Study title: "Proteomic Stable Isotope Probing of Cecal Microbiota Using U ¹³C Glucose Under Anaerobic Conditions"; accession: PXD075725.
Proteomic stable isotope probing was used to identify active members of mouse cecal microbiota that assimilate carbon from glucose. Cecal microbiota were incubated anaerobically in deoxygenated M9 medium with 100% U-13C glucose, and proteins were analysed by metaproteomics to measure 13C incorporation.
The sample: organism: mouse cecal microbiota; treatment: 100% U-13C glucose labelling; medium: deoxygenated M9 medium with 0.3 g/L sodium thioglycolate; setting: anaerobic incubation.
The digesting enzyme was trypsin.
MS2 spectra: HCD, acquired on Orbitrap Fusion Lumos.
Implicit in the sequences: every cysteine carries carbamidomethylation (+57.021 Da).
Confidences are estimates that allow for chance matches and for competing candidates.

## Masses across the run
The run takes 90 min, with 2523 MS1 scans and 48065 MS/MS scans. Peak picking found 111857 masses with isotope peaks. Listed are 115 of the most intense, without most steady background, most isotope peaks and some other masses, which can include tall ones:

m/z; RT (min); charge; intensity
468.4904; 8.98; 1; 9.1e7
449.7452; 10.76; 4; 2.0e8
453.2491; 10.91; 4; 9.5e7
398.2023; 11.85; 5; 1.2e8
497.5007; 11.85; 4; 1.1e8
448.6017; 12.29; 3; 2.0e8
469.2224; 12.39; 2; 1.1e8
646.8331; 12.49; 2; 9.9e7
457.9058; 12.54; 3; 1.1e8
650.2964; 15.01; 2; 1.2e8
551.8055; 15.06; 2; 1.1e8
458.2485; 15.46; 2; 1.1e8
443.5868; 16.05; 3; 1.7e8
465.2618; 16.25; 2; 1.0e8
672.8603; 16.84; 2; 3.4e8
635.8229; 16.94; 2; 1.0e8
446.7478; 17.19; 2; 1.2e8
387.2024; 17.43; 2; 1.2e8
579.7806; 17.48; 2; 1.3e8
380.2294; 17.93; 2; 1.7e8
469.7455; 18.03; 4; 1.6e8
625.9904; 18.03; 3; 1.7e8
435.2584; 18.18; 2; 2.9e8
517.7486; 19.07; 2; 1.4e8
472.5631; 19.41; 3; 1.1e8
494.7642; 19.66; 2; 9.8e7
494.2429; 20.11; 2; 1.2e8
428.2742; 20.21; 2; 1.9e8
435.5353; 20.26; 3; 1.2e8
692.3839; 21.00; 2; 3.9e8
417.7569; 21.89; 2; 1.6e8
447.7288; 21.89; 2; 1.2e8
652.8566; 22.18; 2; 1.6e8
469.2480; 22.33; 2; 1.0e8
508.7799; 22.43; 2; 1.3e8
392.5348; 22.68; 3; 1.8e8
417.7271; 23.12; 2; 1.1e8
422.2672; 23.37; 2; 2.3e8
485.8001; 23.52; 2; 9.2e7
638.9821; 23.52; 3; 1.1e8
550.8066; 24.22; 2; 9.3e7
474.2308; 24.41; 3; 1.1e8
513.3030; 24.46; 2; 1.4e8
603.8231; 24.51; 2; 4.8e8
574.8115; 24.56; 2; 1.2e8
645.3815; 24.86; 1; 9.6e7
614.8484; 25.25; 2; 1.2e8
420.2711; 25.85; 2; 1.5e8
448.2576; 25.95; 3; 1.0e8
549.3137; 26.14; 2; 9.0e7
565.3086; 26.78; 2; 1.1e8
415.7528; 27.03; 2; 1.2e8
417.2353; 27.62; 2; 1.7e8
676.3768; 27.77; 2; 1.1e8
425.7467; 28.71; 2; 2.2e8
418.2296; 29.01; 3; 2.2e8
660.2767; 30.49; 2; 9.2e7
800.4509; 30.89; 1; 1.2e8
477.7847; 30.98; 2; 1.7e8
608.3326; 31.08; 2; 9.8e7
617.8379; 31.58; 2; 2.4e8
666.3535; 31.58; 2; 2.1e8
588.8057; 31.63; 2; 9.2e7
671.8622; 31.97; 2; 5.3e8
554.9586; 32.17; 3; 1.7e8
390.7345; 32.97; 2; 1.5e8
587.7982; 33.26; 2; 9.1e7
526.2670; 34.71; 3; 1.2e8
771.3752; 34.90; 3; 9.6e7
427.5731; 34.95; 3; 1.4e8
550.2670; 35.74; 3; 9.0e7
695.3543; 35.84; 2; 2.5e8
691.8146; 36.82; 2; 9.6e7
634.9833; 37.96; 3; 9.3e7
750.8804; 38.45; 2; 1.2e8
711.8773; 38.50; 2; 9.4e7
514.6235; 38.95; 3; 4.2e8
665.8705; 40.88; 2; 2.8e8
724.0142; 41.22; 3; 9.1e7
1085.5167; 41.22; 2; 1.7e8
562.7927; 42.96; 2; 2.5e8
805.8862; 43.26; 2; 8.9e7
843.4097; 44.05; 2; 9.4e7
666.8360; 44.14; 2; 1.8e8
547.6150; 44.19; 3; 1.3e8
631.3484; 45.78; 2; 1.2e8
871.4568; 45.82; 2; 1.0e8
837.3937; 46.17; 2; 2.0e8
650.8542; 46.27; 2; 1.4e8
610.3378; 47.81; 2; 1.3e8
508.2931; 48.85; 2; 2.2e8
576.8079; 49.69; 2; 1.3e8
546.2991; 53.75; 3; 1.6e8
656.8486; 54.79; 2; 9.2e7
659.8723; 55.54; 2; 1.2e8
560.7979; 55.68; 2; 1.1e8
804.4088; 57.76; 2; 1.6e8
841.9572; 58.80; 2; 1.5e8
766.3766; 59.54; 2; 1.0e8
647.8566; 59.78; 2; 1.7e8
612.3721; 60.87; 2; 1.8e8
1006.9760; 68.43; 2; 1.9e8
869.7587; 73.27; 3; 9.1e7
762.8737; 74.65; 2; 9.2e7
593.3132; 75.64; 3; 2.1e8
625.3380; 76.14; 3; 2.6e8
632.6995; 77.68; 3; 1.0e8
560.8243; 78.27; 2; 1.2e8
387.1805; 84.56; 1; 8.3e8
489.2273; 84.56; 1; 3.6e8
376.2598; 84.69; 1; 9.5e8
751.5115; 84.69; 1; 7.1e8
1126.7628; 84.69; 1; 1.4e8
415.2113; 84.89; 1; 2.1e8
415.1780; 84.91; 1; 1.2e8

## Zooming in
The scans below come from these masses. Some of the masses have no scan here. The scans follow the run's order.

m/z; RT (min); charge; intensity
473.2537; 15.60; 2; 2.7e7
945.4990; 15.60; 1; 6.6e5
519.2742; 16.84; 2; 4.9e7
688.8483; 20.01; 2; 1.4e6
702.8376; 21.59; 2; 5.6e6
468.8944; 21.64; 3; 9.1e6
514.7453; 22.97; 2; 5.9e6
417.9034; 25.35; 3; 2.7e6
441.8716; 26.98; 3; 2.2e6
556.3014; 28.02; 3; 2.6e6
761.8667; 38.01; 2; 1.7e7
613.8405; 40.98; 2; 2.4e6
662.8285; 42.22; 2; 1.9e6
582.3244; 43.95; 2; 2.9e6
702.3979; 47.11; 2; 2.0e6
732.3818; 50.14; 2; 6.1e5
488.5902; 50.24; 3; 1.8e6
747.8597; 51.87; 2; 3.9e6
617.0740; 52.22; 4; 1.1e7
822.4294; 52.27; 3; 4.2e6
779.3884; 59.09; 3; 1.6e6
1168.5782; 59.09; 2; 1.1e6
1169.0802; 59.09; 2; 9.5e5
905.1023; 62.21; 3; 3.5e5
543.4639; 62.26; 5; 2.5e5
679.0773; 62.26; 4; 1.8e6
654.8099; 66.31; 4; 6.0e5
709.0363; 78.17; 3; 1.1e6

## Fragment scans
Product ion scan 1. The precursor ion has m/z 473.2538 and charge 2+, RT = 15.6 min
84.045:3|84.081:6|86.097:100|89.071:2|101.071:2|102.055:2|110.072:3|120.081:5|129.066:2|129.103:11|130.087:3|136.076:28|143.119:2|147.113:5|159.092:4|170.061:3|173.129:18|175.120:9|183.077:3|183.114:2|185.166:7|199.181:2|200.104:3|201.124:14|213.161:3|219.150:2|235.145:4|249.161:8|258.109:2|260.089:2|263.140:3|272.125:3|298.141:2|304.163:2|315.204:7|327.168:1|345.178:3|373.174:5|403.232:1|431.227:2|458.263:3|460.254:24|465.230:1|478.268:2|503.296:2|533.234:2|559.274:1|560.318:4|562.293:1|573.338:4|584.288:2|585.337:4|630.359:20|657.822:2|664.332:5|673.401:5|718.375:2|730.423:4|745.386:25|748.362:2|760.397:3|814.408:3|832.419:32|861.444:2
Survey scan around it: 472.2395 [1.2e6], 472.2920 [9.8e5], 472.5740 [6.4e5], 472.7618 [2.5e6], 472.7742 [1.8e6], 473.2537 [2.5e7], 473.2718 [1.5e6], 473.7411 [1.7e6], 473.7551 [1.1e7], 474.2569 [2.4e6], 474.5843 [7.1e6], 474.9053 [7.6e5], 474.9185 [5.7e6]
Interpretation: ISDGIGVER, 99%
Marked peaks: L/I immonium = 86.097 | y8 = 832.419 | y7 = 745.386 | y4 = 460.254 | y6 = 630.359 | a2 = 173.129 | b2 = 201.124 | y1 = 175.120 | b4 = 373.174 | y5 = 573.338 | y8-H2O = 814.408 | E-H2O immonium = 84.045 | a4 = 345.178 | internal SDG = 260.089 | y2 = 304.163 | E immonium = 102.055 | b3-H2O = 298.141 | b2-H2O = 183.114 | y3 = 403.232

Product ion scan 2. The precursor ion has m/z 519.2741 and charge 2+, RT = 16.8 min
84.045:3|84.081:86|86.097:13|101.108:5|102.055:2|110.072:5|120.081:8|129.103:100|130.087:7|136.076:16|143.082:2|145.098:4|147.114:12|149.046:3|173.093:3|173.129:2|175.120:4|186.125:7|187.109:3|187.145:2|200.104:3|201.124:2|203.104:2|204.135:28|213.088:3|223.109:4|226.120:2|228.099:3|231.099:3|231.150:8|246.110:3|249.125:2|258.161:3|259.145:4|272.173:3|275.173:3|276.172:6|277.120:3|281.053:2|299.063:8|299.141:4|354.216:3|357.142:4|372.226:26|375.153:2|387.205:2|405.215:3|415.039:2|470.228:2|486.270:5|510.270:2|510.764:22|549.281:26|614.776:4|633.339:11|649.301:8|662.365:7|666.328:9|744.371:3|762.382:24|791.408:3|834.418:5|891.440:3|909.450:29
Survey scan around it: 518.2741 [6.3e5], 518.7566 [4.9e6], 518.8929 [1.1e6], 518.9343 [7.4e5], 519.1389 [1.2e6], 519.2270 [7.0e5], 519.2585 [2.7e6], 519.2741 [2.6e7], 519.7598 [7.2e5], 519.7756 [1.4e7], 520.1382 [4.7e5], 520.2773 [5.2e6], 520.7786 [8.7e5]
Interpretation: KFEFNPAGK, 99%
Marked peaks: y1-H2O = 129.103 | K-NH3 immonium = 84.081 | y8 = 909.450 | y2 = 204.135 | y4 = 372.226 | y7 = 762.382 | prec-NH3^2 = 510.764 | y1 = 147.114 | y6 = 633.339 | b5 = 666.328 | b5-NH3 = 649.301 | F immonium = 120.081 | y1-NH3 = 130.087 | y2-H2O = 186.125 | b2 = 276.172 | y5 = 486.270 | a1 = 101.108 | b7 = 834.418 | b2-NH3 = 259.145 | y3 = 275.173 | E-H2O immonium = 84.045 | y4-H2O = 354.216 | b3 = 405.215 | b8 = 891.440 | y7-H2O = 744.371 | y2-NH3 = 187.109 | b2-H2O = 258.161 | b3-H2O = 387.205 | prec-H2O^2 = 510.270 | internal PAG = 226.120 | E immonium = 102.055
Apparently also in the isolation window: SGTELPNYR (2+, m/z 518.76): y1 = 175.120 | b3 = 246.110 | b4 = 375.153 | y4 = 549.281 | y5 = 662.365 | y6 = 791.408

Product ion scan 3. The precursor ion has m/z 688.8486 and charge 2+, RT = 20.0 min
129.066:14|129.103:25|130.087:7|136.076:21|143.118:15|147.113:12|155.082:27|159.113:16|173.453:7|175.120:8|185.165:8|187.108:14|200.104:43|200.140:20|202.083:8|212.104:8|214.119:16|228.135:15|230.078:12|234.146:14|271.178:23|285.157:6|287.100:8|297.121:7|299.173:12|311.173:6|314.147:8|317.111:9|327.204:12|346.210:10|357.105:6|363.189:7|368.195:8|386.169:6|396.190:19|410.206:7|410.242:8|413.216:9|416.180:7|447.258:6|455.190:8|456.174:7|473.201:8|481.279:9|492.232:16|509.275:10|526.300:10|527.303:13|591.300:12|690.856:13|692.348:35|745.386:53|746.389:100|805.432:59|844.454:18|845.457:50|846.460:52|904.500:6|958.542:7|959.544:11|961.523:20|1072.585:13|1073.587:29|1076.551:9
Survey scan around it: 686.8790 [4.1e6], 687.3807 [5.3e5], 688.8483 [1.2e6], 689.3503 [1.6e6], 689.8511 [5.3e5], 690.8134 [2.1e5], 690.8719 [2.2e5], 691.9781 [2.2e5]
Interpretation: no confident match

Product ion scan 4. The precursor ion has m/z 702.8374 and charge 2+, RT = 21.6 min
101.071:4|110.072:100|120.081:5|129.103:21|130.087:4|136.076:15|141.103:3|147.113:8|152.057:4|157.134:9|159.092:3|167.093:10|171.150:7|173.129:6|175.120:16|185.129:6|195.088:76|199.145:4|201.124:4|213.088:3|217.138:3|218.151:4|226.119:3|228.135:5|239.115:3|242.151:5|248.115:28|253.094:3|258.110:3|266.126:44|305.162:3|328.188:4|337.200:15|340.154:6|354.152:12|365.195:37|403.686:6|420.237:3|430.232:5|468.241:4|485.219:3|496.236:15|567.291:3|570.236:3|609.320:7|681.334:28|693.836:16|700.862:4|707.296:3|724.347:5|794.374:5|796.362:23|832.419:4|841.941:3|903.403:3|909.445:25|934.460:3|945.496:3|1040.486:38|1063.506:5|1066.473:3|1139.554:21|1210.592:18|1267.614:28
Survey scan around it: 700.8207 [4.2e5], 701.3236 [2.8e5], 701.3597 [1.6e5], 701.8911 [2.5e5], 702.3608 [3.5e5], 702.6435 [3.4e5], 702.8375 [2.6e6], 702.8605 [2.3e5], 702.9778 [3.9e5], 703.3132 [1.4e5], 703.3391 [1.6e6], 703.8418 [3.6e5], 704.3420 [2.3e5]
Interpretation: HGAVMIDNSSAFR, 99%
Marked peaks: H immonium = 110.072 | b2 = 195.088 | b3 = 266.126 | y9 = 1040.486 | b4 = 365.195 | b3-H2O = 248.115 | y12 = 1267.614 | y6 = 681.334 | y8 = 909.445 | y7 = 796.362 | y10 = 1139.554 | y11 = 1210.592 | prec-H2O^2 = 693.836 | y1 = 175.120 | a4 = 337.200 | b5 = 496.236 | a2 = 167.093 | b6 = 609.320 | b7 = 724.347 | F immonium = 120.081 | internal GAV = 228.135 | a5 = 468.241 | b6^2 = 305.162 | y5 = 567.291 | b11-NH3 = 1066.473

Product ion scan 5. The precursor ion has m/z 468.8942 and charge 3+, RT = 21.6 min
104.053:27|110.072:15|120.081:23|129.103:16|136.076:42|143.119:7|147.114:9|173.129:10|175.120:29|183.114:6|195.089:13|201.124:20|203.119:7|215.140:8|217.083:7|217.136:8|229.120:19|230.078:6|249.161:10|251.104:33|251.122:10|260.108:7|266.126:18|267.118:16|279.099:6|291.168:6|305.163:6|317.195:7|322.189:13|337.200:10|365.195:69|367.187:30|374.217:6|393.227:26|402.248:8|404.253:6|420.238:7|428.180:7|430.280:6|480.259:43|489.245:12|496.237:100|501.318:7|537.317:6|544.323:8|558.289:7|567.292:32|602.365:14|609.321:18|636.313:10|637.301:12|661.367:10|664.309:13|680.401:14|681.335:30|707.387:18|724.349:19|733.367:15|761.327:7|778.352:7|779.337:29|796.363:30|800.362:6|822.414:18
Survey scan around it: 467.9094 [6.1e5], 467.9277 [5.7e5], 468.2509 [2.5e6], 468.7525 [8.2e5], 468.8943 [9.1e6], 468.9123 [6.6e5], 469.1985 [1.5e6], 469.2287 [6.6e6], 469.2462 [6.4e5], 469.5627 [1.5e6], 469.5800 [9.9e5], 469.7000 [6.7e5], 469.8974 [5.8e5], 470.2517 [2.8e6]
The same neutral mass as scan 4, at another charge and at about the same time. Recurring here: scan 4's b5, b6, b6^2, b7, y1, y5, y6 and y7.
Interpretation: HGAVMIDNSSAFR, 99%
Marked peaks: b5 = 496.237 | b4 = 365.195 | y4 = 480.259 | y5 = 567.292 | y6 = 681.335 | y7 = 796.363 | y7-NH3 = 779.337 | y1 = 175.120 | M immonium = 104.053 | y3 = 393.227 | F immonium = 120.081 | internal ID-CO = 201.124 | internal ID = 229.120 | b7 = 724.349 | b6 = 609.321 | b3 = 266.126 | H immonium = 110.072 | y2 = 322.189 | y6-NH3 = 664.309 | b2 = 195.089 | a4 = 337.200 | y7-H2O = 778.352 | internal DN = 230.078 | b6^2 = 305.163

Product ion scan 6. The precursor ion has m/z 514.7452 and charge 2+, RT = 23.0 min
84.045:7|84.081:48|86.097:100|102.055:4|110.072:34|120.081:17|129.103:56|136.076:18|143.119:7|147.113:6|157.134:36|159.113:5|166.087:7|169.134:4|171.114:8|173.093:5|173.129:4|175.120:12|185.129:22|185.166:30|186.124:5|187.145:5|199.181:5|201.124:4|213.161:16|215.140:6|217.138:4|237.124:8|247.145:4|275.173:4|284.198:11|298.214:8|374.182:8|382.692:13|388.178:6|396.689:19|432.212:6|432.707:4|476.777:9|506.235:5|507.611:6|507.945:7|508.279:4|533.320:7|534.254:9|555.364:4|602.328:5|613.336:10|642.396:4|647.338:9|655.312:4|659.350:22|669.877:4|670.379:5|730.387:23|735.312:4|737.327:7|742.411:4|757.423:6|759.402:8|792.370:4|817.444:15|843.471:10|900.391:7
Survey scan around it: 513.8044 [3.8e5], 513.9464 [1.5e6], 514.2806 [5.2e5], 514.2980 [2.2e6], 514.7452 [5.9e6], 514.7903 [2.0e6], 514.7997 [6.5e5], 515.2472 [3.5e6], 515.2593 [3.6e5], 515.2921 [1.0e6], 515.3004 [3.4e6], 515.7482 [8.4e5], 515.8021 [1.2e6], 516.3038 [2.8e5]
Interpretation: KYEFSHAF, 60%
Marked peaks: K-NH3 immonium = 84.081 | H immonium = 110.072 | b6^2 = 396.689 | Y immonium = 136.076 | F immonium = 120.081 | y3 = 374.182 | y2 = 237.124 | y1 = 166.087 | y7 = 900.391 | E-H2O immonium = 84.045 | y6 = 737.327 | b7^2 = 432.212 | b6-NH3^2 = 388.178 | prec-NH3^2 = 506.235 | E immonium = 102.055 | b5 = 655.312 | b6 = 792.370

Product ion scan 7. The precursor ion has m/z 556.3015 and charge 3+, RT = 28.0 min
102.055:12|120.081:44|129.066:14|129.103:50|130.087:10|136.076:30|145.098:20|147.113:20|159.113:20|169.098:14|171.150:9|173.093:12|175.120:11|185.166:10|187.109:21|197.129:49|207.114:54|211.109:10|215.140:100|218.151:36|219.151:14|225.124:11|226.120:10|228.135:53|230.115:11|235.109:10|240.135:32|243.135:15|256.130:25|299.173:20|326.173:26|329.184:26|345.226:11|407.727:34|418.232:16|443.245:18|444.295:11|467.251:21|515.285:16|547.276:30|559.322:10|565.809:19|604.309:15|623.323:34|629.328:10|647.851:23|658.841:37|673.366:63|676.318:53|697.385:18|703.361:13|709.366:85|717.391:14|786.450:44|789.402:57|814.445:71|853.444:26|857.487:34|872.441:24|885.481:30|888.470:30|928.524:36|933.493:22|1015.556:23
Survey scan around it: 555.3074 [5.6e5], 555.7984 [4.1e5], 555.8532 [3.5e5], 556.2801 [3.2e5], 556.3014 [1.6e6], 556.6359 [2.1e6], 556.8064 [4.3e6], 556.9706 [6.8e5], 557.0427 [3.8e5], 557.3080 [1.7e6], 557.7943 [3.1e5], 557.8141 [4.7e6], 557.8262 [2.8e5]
Interpretation: SSVVFTLPHSHGALSK, 90%
Marked peaks: y1-H2O = 129.103 | F immonium = 120.081 | b3-H2O = 256.130 | y12^2 = 647.851 | y9 = 933.493 | y9^2 = 467.251 | y1 = 147.113 | y11-NH3^2 = 565.809 | y13^2 = 697.385 | y10-NH3^2 = 515.285 | y1-NH3 = 130.087

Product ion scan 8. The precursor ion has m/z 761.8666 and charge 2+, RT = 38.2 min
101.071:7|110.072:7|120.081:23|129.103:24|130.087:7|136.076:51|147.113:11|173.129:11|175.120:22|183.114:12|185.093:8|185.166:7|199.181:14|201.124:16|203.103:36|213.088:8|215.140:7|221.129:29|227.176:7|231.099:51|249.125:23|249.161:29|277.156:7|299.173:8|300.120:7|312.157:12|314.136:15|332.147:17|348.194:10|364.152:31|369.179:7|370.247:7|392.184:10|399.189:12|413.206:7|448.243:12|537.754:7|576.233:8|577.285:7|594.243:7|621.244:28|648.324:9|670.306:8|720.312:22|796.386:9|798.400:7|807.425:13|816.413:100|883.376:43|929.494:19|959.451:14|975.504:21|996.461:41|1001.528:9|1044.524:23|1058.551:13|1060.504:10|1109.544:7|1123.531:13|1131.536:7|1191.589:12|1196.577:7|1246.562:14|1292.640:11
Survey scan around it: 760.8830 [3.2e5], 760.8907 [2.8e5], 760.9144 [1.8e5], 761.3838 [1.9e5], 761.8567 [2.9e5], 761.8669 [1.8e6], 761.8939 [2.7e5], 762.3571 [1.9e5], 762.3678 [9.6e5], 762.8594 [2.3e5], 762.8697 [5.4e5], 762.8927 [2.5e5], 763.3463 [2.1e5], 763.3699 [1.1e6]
Interpretation: TETFDLPAAETAEK, 99%
Marked peaks: y8 = 816.413 | b2 = 231.099 | a2 = 203.103 | internal TFD = 364.152 | y1-H2O = 129.103 | F immonium = 120.081 | y10 = 1044.524 | y9 = 929.494 | b3 = 332.147 | b3-H2O = 314.136 | y4 = 448.243 | y11 = 1191.589 | y12 = 1292.640 | y1 = 147.113 | y6 = 648.324 | b5-H2O = 576.233 | b2-H2O = 213.088 | b5 = 594.243 | y5 = 577.285 | internal PAAE = 369.179 | y8-H2O = 798.400 | y1-NH3 = 130.087

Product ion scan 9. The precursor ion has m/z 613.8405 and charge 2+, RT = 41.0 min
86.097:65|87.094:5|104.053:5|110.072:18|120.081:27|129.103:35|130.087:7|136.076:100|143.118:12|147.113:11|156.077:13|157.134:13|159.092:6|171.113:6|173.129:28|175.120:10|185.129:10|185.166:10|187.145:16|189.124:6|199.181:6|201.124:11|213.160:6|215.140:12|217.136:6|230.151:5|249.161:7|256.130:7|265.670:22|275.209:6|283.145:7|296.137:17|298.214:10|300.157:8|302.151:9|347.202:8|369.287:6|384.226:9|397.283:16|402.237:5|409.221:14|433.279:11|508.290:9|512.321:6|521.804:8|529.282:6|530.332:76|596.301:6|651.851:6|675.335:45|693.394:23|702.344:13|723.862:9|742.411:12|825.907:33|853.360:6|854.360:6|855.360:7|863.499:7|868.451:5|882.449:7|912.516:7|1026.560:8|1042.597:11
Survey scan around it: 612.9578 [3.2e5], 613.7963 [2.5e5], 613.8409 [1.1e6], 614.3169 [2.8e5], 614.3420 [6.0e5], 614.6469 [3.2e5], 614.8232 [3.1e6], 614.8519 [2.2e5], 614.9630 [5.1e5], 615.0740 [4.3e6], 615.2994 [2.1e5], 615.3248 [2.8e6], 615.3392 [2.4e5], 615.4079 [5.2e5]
Interpretation: SINGLEPELVR, 55%
Marked peaks: L/I immonium = 86.097 | a2 = 173.129 | y6 = 742.411 | b2 = 201.124 | y1 = 175.120 | y9 = 1026.560 | y8 = 912.516 | b6-H2O = 596.301

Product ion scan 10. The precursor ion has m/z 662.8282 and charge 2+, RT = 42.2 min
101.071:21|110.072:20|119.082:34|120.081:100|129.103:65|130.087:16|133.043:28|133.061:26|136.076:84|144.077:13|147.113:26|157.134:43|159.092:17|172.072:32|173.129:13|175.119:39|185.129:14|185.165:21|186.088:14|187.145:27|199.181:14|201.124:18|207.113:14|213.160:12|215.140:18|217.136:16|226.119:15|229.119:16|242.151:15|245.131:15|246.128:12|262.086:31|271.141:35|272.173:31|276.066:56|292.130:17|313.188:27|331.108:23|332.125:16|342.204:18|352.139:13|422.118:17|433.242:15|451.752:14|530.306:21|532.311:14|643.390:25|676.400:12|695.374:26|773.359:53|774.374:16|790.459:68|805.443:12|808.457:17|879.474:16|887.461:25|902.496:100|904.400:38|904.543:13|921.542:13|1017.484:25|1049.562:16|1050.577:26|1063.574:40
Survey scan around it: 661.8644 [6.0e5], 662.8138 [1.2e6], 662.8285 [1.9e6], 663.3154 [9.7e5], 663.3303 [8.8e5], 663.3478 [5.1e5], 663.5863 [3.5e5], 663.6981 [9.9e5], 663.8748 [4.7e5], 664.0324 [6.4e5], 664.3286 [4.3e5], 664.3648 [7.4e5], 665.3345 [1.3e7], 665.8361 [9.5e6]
Interpretation: TCCIFINQIR, 99%
Marked peaks: F immonium = 120.081 | y6 = 790.459 | y8 = 1063.574 | y1 = 175.119 | b2 = 262.086 | C(cam) immonium = 133.043 | y5 = 643.390 | Q immonium = 101.071 | y4 = 530.306 | b3 = 422.118

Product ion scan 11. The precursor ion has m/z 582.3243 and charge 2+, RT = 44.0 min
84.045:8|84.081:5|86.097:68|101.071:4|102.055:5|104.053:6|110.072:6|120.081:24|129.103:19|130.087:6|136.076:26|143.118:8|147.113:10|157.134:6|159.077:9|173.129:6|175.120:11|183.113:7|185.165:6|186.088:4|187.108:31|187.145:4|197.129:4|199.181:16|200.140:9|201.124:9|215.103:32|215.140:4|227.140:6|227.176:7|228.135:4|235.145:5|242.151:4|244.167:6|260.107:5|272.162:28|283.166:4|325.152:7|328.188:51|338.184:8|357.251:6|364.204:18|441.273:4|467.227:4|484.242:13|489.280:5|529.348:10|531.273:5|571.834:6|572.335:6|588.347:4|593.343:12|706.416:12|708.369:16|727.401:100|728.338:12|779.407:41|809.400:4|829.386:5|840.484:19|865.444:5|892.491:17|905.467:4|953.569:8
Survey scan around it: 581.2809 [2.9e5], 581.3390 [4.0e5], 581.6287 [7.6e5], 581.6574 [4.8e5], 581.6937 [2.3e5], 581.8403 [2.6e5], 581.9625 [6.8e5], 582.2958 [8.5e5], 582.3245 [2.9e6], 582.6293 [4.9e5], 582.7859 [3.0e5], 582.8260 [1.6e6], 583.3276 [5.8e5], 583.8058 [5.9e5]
Interpretation: TGLIADAALYR, 99%
Marked peaks: L/I immonium = 86.097 | y7 = 779.407 | b3 = 272.162 | Y immonium = 136.076 | y8 = 892.491 | y6 = 708.369 | y5 = 593.343 | y1 = 175.120 | b2 = 159.077 | y2 = 338.184 | a3 = 244.167

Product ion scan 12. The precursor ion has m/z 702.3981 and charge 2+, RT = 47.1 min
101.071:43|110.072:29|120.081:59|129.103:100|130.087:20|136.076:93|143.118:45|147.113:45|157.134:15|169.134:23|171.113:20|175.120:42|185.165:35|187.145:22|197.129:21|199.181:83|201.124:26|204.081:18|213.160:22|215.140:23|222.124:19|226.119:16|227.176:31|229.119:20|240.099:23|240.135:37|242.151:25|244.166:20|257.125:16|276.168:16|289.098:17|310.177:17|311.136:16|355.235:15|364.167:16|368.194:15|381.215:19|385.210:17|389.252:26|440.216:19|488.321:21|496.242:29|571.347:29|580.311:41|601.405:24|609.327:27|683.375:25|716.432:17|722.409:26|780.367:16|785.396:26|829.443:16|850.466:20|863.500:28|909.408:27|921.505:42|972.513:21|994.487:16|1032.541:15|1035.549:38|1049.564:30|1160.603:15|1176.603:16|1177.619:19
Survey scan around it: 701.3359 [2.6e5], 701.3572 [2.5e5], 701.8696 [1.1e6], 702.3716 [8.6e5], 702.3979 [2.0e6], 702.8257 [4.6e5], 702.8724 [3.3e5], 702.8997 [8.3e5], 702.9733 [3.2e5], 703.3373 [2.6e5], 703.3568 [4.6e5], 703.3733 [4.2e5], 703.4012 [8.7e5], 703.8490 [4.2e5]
Interpretation: ILQQAQLLDAYK, 99%
Marked peaks: y1-H2O = 129.103 | Y immonium = 136.076 | a2 = 199.181 | y1 = 147.113 | Q immonium = 101.071 | y8 = 921.505 | y10-H2O^2 = 580.311 | b2 = 227.176 | y9 = 1049.564 | y4 = 496.242 | y5 = 609.327 | y6 = 722.409 | y1-NH3 = 130.087 | y7 = 850.466 | y3 = 381.215 | y10 = 1177.619 | y2 = 310.177 | y9-NH3 = 1032.541 | b3 = 355.235 | y10-NH3 = 1160.603

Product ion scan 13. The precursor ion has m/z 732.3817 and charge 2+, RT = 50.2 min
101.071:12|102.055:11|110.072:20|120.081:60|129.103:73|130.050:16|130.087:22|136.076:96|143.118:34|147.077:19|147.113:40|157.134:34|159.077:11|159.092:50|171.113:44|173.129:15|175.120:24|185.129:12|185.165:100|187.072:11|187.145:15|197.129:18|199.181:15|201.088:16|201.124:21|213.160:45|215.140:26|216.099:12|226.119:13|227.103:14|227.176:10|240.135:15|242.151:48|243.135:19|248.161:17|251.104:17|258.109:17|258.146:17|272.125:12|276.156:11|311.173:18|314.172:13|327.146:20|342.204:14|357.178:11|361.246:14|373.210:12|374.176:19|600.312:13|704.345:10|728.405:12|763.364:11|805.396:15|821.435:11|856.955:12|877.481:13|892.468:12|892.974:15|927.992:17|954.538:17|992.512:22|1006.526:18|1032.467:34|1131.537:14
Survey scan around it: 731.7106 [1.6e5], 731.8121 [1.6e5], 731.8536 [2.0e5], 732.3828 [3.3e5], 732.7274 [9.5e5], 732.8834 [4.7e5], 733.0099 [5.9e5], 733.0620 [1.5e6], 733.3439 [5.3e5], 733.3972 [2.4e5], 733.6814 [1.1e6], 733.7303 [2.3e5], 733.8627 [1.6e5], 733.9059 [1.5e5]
Interpretation: GTWLELMTEQKK, 90%
Marked peaks: y1-H2O = 129.103 | W immonium = 159.092 | y1 = 147.113 | y1-NH3 = 130.087 | b3-H2O = 327.146 | y8 = 1006.526 | y7 = 877.481 | Q immonium = 101.071 | E immonium = 102.055 | b2 = 159.077

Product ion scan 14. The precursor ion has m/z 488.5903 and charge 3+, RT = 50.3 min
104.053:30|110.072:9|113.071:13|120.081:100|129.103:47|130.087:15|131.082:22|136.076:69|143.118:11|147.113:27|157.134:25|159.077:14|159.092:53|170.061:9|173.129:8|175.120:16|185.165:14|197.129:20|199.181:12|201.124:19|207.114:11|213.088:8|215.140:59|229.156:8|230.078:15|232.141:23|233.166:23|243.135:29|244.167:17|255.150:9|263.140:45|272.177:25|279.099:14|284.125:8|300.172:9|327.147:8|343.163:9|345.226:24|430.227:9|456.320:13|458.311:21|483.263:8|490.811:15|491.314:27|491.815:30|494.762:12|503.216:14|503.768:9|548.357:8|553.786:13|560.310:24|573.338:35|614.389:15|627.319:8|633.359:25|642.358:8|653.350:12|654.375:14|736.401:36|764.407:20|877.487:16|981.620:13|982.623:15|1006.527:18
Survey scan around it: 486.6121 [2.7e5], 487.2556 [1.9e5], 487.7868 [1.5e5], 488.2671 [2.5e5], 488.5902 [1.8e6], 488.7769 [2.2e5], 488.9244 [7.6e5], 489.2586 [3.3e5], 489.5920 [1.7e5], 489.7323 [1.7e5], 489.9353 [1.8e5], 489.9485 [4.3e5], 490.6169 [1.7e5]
Same neutral mass as scan 13, at another charge and at about the same time. Recurring here: that scan's b2, y1, y7 and y8.
Interpretation: GTWLELMTEQKK, 99%
Marked peaks: W immonium = 159.092 | y1-H2O = 129.103 | M immonium = 104.053 | y1 = 147.113 | y5 = 633.359 | y9^2 = 560.310 | a2 = 131.082 | y6 = 764.407 | y8 = 1006.527 | y7 = 877.487 | y1-NH3 = 130.087 | b2 = 159.077 | y10^2 = 653.350 | y8-H2O^2 = 494.762 | y8^2 = 503.768 | b3-H2O = 327.147

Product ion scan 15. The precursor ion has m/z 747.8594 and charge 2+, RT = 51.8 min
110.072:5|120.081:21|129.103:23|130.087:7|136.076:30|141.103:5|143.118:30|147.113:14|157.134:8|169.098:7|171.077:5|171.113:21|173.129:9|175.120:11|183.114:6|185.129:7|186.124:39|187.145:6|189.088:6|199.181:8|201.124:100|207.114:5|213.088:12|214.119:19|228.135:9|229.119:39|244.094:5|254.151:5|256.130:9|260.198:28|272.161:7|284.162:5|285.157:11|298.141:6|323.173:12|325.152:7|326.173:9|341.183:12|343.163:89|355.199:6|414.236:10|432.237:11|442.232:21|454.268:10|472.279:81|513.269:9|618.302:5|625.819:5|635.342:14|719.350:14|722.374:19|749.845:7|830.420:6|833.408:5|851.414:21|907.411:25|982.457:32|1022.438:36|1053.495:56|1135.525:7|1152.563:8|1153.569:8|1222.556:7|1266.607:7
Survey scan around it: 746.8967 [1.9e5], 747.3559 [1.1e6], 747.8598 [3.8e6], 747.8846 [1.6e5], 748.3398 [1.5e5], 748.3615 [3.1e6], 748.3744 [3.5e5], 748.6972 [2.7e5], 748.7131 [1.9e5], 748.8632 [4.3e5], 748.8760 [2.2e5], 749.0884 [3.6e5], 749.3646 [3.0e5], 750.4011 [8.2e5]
Interpretation: DINVAMESYPDLK, 99%
Marked peaks: a2 = 201.124 | b3 = 343.163 | y4 = 472.279 | y9 = 1053.495 | b2 = 229.119 | internal NV-CO = 186.124 | y8 = 982.457 | Y immonium = 136.076 | y2 = 260.198 | y1-H2O = 129.103 | y7 = 851.414 | b4 = 442.232 | y6 = 722.374 | internal NV = 214.119 | y5 = 635.342 | y1 = 147.113 | internal PD = 213.088 | internal NVA = 285.157 | a4 = 414.236 | y4-H2O = 454.268 | b5 = 513.269 | internal IN = 228.135 | internal PDL = 326.173 | y10 iso1 = 1153.569 | y10 = 1152.563 | y1-NH3 = 130.087 | b3-H2O = 325.152 | y11 = 1266.607 | y7-H2O = 833.408
Apparently also in the isolation window: AVTSIDGMTADWAR (2+, m/z 747.36): b2 = 171.113 | y1 = 175.120 | b3 = 272.161 | y3 = 432.237 | y5 = 618.302 | y6 = 719.350 | y8 = 907.411 | y9 = 1022.438 | y10 = 1135.525 | y11 = 1222.556

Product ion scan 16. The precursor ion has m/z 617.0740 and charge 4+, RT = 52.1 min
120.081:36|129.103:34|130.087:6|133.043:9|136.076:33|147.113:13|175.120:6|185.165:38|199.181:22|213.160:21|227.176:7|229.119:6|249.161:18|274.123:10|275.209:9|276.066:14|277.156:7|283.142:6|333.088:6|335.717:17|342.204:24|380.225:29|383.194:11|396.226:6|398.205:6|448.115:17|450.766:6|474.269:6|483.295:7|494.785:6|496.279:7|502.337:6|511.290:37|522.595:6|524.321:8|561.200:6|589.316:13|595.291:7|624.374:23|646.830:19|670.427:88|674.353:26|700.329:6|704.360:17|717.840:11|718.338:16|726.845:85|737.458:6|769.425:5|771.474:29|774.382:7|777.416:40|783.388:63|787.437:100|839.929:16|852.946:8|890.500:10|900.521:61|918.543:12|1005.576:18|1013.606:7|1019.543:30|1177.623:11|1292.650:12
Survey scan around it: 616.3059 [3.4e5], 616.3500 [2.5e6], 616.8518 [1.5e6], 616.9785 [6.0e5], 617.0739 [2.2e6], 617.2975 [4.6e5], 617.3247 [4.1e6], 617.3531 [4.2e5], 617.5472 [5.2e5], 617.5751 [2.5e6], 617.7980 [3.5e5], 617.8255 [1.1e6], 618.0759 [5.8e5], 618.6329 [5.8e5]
Interpretation: YLKPDGIIICDGDSFTPANLKK, 99%
Marked peaks: b7 = 787.437 | y6 = 670.427 | y13^2 = 726.845 | y14^2 = 783.388 | b8 = 900.521 | F immonium = 120.081 | y1-H2O = 129.103 | Y immonium = 136.076 | y7 = 771.474 | b6 = 674.353 | internal II-CO = 199.181 | y12^2 = 646.830 | a2 = 249.161 | y9 = 1005.576 | y6^2 = 335.717 | internal CDGD = 448.115 | y15^2 = 839.929 | y13-NH3^2 = 718.338 | internal CD = 276.066 | y11^2 = 589.316 | y1 = 147.113 | y8 = 918.543 | y12 = 1292.650 | y13-H2O^2 = 717.840 | y11 = 1177.623 | internal PDGI = 383.194 | internal IC = 274.123 | C(cam) immonium = 133.043 | y2 = 275.209 | internal PANLK = 524.321 | internal II = 227.176 | b2 = 277.156 | b14^2 = 774.382 | b9 = 1013.606 | internal PDGII = 496.279 | internal PANL = 396.226 | y1-NH3 = 130.087 | b8^2 = 450.766 | internal PAN = 283.142 | internal KPDG = 398.205 | y4 = 502.337 | y14^3 = 522.595 | internal CDG = 333.088 | b7-H2O = 769.425
Apparently also in the isolation window: IVELPYAGELK (2+, m/z 616.35): b2 = 213.160 | b3 = 342.204 | y7 = 777.416 | y8 = 890.500 | y9 = 1019.543

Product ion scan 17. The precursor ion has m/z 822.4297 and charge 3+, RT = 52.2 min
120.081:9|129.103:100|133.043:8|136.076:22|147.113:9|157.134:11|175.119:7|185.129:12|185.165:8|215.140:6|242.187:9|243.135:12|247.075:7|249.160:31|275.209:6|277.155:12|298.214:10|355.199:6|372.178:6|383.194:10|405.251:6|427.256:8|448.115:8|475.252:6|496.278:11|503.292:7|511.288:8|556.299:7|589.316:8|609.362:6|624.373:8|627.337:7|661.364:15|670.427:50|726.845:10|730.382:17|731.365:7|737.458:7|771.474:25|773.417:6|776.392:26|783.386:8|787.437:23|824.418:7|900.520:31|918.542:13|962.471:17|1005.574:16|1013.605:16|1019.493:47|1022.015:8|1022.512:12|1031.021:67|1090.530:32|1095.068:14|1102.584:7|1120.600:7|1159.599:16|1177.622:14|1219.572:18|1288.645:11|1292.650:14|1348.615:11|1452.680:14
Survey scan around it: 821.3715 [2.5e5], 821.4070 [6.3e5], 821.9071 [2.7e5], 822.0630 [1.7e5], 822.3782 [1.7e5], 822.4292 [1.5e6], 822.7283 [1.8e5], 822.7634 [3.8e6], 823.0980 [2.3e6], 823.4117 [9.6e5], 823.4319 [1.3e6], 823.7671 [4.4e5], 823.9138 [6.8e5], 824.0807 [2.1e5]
Same neutral mass as scan 16, at another charge and at about the same time. Shared peaks include scan 16's y7, y8, y9, y11, y11^2, y12, y13^2 and y14^2.
Interpretation: YLKPDGIIICDGDSFTPANLKK, 99%
Marked peaks: y1-H2O = 129.103 | y19^2 = 1031.021 | y6 = 670.427 | b8 = 900.520 | a2 = 249.160 | y7 = 771.474 | b7 = 787.437 | Y immonium = 136.076 | y20^3 = 730.382 | b9 = 1013.605 | y9 = 1005.574 | y12 = 1292.650 | y20^2 = 1095.068 | y13 = 1452.680 | y11 = 1177.622 | y8 = 918.542 | y19-NH3^2 = 1022.512 | b2 = 277.155 | internal PDGII = 496.278 | internal PDGI = 383.194 | y13^2 = 726.845 | y1 = 147.113 | internal LK = 242.187 | F immonium = 120.081 | internal CDGD = 448.115 | y11^2 = 589.316 | y19-H2O^2 = 1022.015 | y14^2 = 783.386 | C(cam) immonium = 133.043 | y9^2 = 503.292 | y10-H2O = 1102.584 | y10 = 1120.600 | y2 = 275.209 | internal PDGIII = 609.362 | b3 = 405.251

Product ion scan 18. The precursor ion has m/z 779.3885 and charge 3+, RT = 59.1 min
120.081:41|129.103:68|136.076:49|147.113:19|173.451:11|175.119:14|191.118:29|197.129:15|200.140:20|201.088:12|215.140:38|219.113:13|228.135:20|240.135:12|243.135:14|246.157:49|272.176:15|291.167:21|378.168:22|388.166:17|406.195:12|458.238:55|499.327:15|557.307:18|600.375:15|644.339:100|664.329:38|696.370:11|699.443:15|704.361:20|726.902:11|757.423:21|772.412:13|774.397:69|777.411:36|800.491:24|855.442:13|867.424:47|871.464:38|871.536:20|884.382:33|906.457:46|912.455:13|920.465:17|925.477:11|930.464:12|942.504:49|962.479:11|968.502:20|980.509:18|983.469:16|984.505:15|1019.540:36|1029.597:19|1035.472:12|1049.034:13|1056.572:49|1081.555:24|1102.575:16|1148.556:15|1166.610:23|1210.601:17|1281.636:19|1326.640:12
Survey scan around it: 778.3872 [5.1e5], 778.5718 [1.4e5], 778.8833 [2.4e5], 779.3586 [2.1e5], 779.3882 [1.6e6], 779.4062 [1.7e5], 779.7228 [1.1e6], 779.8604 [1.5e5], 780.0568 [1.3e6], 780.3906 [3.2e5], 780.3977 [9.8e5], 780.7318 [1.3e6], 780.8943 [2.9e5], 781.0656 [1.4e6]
Interpretation: VDYYGSQAPISNVANISVPDAR, 90%
Marked peaks: y6 = 644.339 | y4 = 458.238 | Y immonium = 136.076 | y2 = 246.157 | y9 = 942.504 | y8 = 871.464 | b8 = 884.382 | b3 = 378.168 | y7 = 757.423 | y5 = 557.307 | y1 = 175.119 | y9-NH3 = 925.477 | y14^2 = 726.902

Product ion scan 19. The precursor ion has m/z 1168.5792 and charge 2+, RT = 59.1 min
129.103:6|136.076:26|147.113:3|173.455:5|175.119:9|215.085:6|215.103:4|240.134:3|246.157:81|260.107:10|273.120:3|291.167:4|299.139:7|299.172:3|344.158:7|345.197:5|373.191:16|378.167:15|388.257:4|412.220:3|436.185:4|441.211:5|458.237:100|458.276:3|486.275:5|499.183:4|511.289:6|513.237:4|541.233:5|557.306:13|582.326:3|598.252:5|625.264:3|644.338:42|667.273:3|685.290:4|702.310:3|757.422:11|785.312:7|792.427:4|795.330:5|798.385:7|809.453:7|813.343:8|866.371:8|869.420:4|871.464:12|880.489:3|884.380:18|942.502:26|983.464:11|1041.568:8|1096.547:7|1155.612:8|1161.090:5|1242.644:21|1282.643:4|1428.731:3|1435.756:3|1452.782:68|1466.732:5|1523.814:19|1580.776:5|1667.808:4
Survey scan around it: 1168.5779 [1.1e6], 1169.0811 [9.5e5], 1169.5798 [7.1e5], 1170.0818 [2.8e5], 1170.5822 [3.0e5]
The same neutral mass as scan 18, in a different charge state and at about the same time. Recurring here: that scan's y1, y2, y4, y5, y6, y7, y8 and y9.
Interpretation: VDYYGSQAPISNVANISVPDAR, 99%
Marked peaks: y4 = 458.237 | y2 = 246.157 | y14 = 1452.782 | y6 = 644.338 | Y immonium = 136.076 | y9 = 942.502 | y12 = 1242.644 | y15 = 1523.814 | b8 = 884.380 | b3 = 378.167 | y5 = 557.306 | y8 = 871.464 | y7 = 757.422 | y1 = 175.119 | b8-H2O = 866.371 | b7 = 813.343 | y10 = 1041.568 | y11 = 1155.612 | y3-NH3 = 344.158 | internal PISNV = 511.289 | b7-H2O = 795.330 | b4 = 541.233 | y4-NH3 = 441.211 | b5 = 598.252 | b2 = 215.103 | internal DYYG = 499.183 | internal YGSQ = 436.185 | b6 = 685.290 | a4 = 513.237 | internal PISNVA = 582.326 | internal PISN = 412.220 | y14-NH3 = 1435.756 | internal ANI = 299.172 | b6-H2O = 667.273 | internal GSQ = 273.120

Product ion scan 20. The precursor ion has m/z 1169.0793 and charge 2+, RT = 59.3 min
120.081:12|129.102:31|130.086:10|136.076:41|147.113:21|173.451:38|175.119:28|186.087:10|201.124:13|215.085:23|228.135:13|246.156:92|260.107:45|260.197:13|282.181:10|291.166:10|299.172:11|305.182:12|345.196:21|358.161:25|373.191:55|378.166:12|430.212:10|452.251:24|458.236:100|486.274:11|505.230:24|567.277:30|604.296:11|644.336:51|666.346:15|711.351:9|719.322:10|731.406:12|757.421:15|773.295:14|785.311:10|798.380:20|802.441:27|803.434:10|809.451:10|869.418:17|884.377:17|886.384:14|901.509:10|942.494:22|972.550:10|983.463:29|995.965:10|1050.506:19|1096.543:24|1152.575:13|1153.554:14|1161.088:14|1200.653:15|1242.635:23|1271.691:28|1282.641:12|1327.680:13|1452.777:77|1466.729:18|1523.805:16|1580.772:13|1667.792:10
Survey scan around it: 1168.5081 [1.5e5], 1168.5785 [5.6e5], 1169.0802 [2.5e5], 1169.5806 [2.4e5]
Interpretation: VDYYGSQAPISNVANISVPDAR isolated at M+1, 90%
Marked peaks: y4 = 458.236 | y2 = 246.156 | y14 = 1452.777 | y6 = 644.336 | Y immonium = 136.076 | y1 = 175.119 | y12 = 1242.635 | y9 = 942.494 | b8 = 884.377 | y15 = 1523.805 | y7 = 757.421 | b3 = 378.166 | internal ANI = 299.172 | internal API = 282.181

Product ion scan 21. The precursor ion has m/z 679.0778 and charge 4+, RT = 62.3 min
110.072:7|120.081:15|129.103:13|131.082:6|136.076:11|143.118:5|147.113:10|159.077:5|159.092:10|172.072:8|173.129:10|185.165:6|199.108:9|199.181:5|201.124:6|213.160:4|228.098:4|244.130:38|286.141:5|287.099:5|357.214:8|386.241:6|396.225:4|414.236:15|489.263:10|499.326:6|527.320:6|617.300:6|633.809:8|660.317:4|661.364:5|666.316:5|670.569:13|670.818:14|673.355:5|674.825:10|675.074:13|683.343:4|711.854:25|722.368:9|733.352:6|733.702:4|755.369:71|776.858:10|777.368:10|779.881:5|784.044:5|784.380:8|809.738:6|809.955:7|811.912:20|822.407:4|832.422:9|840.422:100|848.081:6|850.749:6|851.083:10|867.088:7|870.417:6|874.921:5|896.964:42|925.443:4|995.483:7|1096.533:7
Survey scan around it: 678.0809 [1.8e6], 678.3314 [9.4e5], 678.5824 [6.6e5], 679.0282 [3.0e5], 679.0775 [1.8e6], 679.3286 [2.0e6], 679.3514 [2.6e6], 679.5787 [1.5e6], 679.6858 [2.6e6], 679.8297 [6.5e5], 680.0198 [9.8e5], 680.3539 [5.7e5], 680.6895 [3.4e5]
Interpretation: NGDVEHDFLKDPIHTYVDGEWVK, 99%
Marked peaks: F immonium = 120.081 | prec-NH3^4 iso1 = 675.074 | y1-H2O = 129.103 | Y immonium = 136.076 | y1 = 147.113 | prec-NH3^4 = 674.825 | W immonium = 159.092 | y7 = 832.422 | y12^2 = 722.368 | b2 = 172.072 | internal LKD = 357.214 | y8 = 995.483 | y22^3 = 867.088 | y9 = 1096.533 | H immonium = 110.072 | y21^3 = 848.081 | y20^3 = 809.738 | y6 = 733.352 | y10^2 = 617.300 | b3 = 287.099 | y13^2 = 779.881 | y18^3 = 733.702

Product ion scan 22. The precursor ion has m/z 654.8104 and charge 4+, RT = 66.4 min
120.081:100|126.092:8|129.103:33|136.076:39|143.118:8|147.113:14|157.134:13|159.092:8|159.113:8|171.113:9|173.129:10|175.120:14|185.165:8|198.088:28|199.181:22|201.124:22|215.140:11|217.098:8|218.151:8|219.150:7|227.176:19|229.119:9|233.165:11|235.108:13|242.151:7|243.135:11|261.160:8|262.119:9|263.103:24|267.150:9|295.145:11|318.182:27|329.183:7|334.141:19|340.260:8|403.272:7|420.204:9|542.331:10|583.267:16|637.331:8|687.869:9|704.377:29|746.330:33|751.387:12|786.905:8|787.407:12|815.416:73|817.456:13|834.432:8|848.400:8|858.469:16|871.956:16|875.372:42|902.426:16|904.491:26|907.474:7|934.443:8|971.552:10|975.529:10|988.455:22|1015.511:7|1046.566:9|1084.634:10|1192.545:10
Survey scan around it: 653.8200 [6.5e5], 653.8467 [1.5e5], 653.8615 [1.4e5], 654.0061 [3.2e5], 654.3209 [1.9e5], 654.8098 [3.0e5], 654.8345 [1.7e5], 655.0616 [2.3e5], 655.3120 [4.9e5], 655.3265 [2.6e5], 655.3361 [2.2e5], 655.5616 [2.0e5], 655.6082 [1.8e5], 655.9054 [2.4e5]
Interpretation: FDGWDKVVFNTMQSGQWGKEEK, 60%
Marked peaks: F immonium = 120.081 | y1-H2O = 129.103 | b2 = 263.103 | y1 = 147.113 | a2 = 235.108 | y4^2 = 267.150 | b7 = 848.400 | y16^2 = 934.443 | W immonium = 159.092
Apparently also in the isolation window: LGFLEYYMNR (2+, m/z 653.32): b2 = 171.113 | y1 = 175.120 | b3 = 318.182 | y3 = 420.204 | y4 = 583.267 | y5 = 746.330 | y6 = 875.372 | y7 = 988.455 | y9 = 1192.545

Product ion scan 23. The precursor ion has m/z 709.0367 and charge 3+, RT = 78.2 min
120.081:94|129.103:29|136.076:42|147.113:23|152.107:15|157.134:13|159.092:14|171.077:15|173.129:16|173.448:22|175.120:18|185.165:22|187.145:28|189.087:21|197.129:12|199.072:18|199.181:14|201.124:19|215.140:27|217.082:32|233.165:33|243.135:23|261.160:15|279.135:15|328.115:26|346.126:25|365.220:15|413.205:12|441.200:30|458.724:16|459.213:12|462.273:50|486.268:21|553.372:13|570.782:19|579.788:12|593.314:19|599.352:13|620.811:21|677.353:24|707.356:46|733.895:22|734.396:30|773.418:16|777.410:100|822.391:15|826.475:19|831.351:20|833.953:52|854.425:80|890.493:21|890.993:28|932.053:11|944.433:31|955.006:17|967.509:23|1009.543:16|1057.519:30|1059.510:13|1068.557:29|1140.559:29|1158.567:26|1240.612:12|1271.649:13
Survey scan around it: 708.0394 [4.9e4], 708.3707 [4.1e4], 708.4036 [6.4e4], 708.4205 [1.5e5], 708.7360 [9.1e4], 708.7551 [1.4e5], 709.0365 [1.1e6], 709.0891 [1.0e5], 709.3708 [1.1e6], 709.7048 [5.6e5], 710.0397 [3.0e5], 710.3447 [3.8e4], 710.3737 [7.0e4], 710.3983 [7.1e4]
Interpretation: ESELLSLLCAHVNEILER, 99%
Marked peaks: y13^2 = 777.410 | y14^2 = 833.953 | b2 = 217.082 | b4-H2O = 441.200 | y12^2 iso1 = 734.396 | y15^2 iso1 = 890.993 | b3-H2O = 328.115 | b3 = 346.126 | y11^2 = 677.353 | y12^2 = 733.895 | y10^2 = 620.811 | a2 = 189.087 | y15^2 = 890.493 | b2-H2O = 199.072 | y1 = 175.120 | y8 = 1009.543 | y6 = 773.418 | b4 = 459.213 | y10 = 1240.612
Apparently also in the isolation window: TDEEARELLTLFNMPFAK (3+, m/z 709.03): y1 = 147.113 | y3 = 365.220 | y4 = 462.273 | y5 = 593.314 | y6 = 707.356 | b7 = 831.351 | y7 = 854.425 | b8 = 944.433 | y8 = 967.509 | b9 = 1057.519 | y9 = 1068.557 | b10 = 1158.567 | b11 = 1271.649

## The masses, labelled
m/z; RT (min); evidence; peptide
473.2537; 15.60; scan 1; ISDGIGVER
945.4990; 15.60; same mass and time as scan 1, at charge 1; ISDGIGVER
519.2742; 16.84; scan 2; KFEFNPAGK
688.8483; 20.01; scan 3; unassigned
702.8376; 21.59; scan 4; HGAVMIDNSSAFR
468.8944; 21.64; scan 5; HGAVMIDNSSAFR
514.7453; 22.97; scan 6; KYEFSHAF (uncertain)
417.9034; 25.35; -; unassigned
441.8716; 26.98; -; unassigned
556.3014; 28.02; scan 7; SSVVFTLPHSHGALSK
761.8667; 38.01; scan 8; TETFDLPAAETAEK
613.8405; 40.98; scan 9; SINGLEPELVR (uncertain)
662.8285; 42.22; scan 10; TCCIFINQIR
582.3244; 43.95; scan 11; TGLIADAALYR
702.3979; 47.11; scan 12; ILQQAQLLDAYK
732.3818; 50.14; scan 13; GTWLELMTEQKK
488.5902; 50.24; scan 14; GTWLELMTEQKK
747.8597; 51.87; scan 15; DINVAMESYPDLK
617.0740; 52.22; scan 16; YLKPDGIIICDGDSFTPANLKK
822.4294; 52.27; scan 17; YLKPDGIIICDGDSFTPANLKK
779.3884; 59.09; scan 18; VDYYGSQAPISNVANISVPDAR
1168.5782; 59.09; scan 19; VDYYGSQAPISNVANISVPDAR
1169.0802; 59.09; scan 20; VDYYGSQAPISNVANISVPDAR isolated at M+1
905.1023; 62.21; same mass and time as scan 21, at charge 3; NGDVEHDFLKDPIHTYVDGEWVK
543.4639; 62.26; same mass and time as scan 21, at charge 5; NGDVEHDFLKDPIHTYVDGEWVK
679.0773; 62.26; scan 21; NGDVEHDFLKDPIHTYVDGEWVK
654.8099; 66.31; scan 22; FDGWDKVVFNTMQSGQWGKEEK (uncertain)
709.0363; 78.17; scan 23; ESELLSLLCAHVNEILER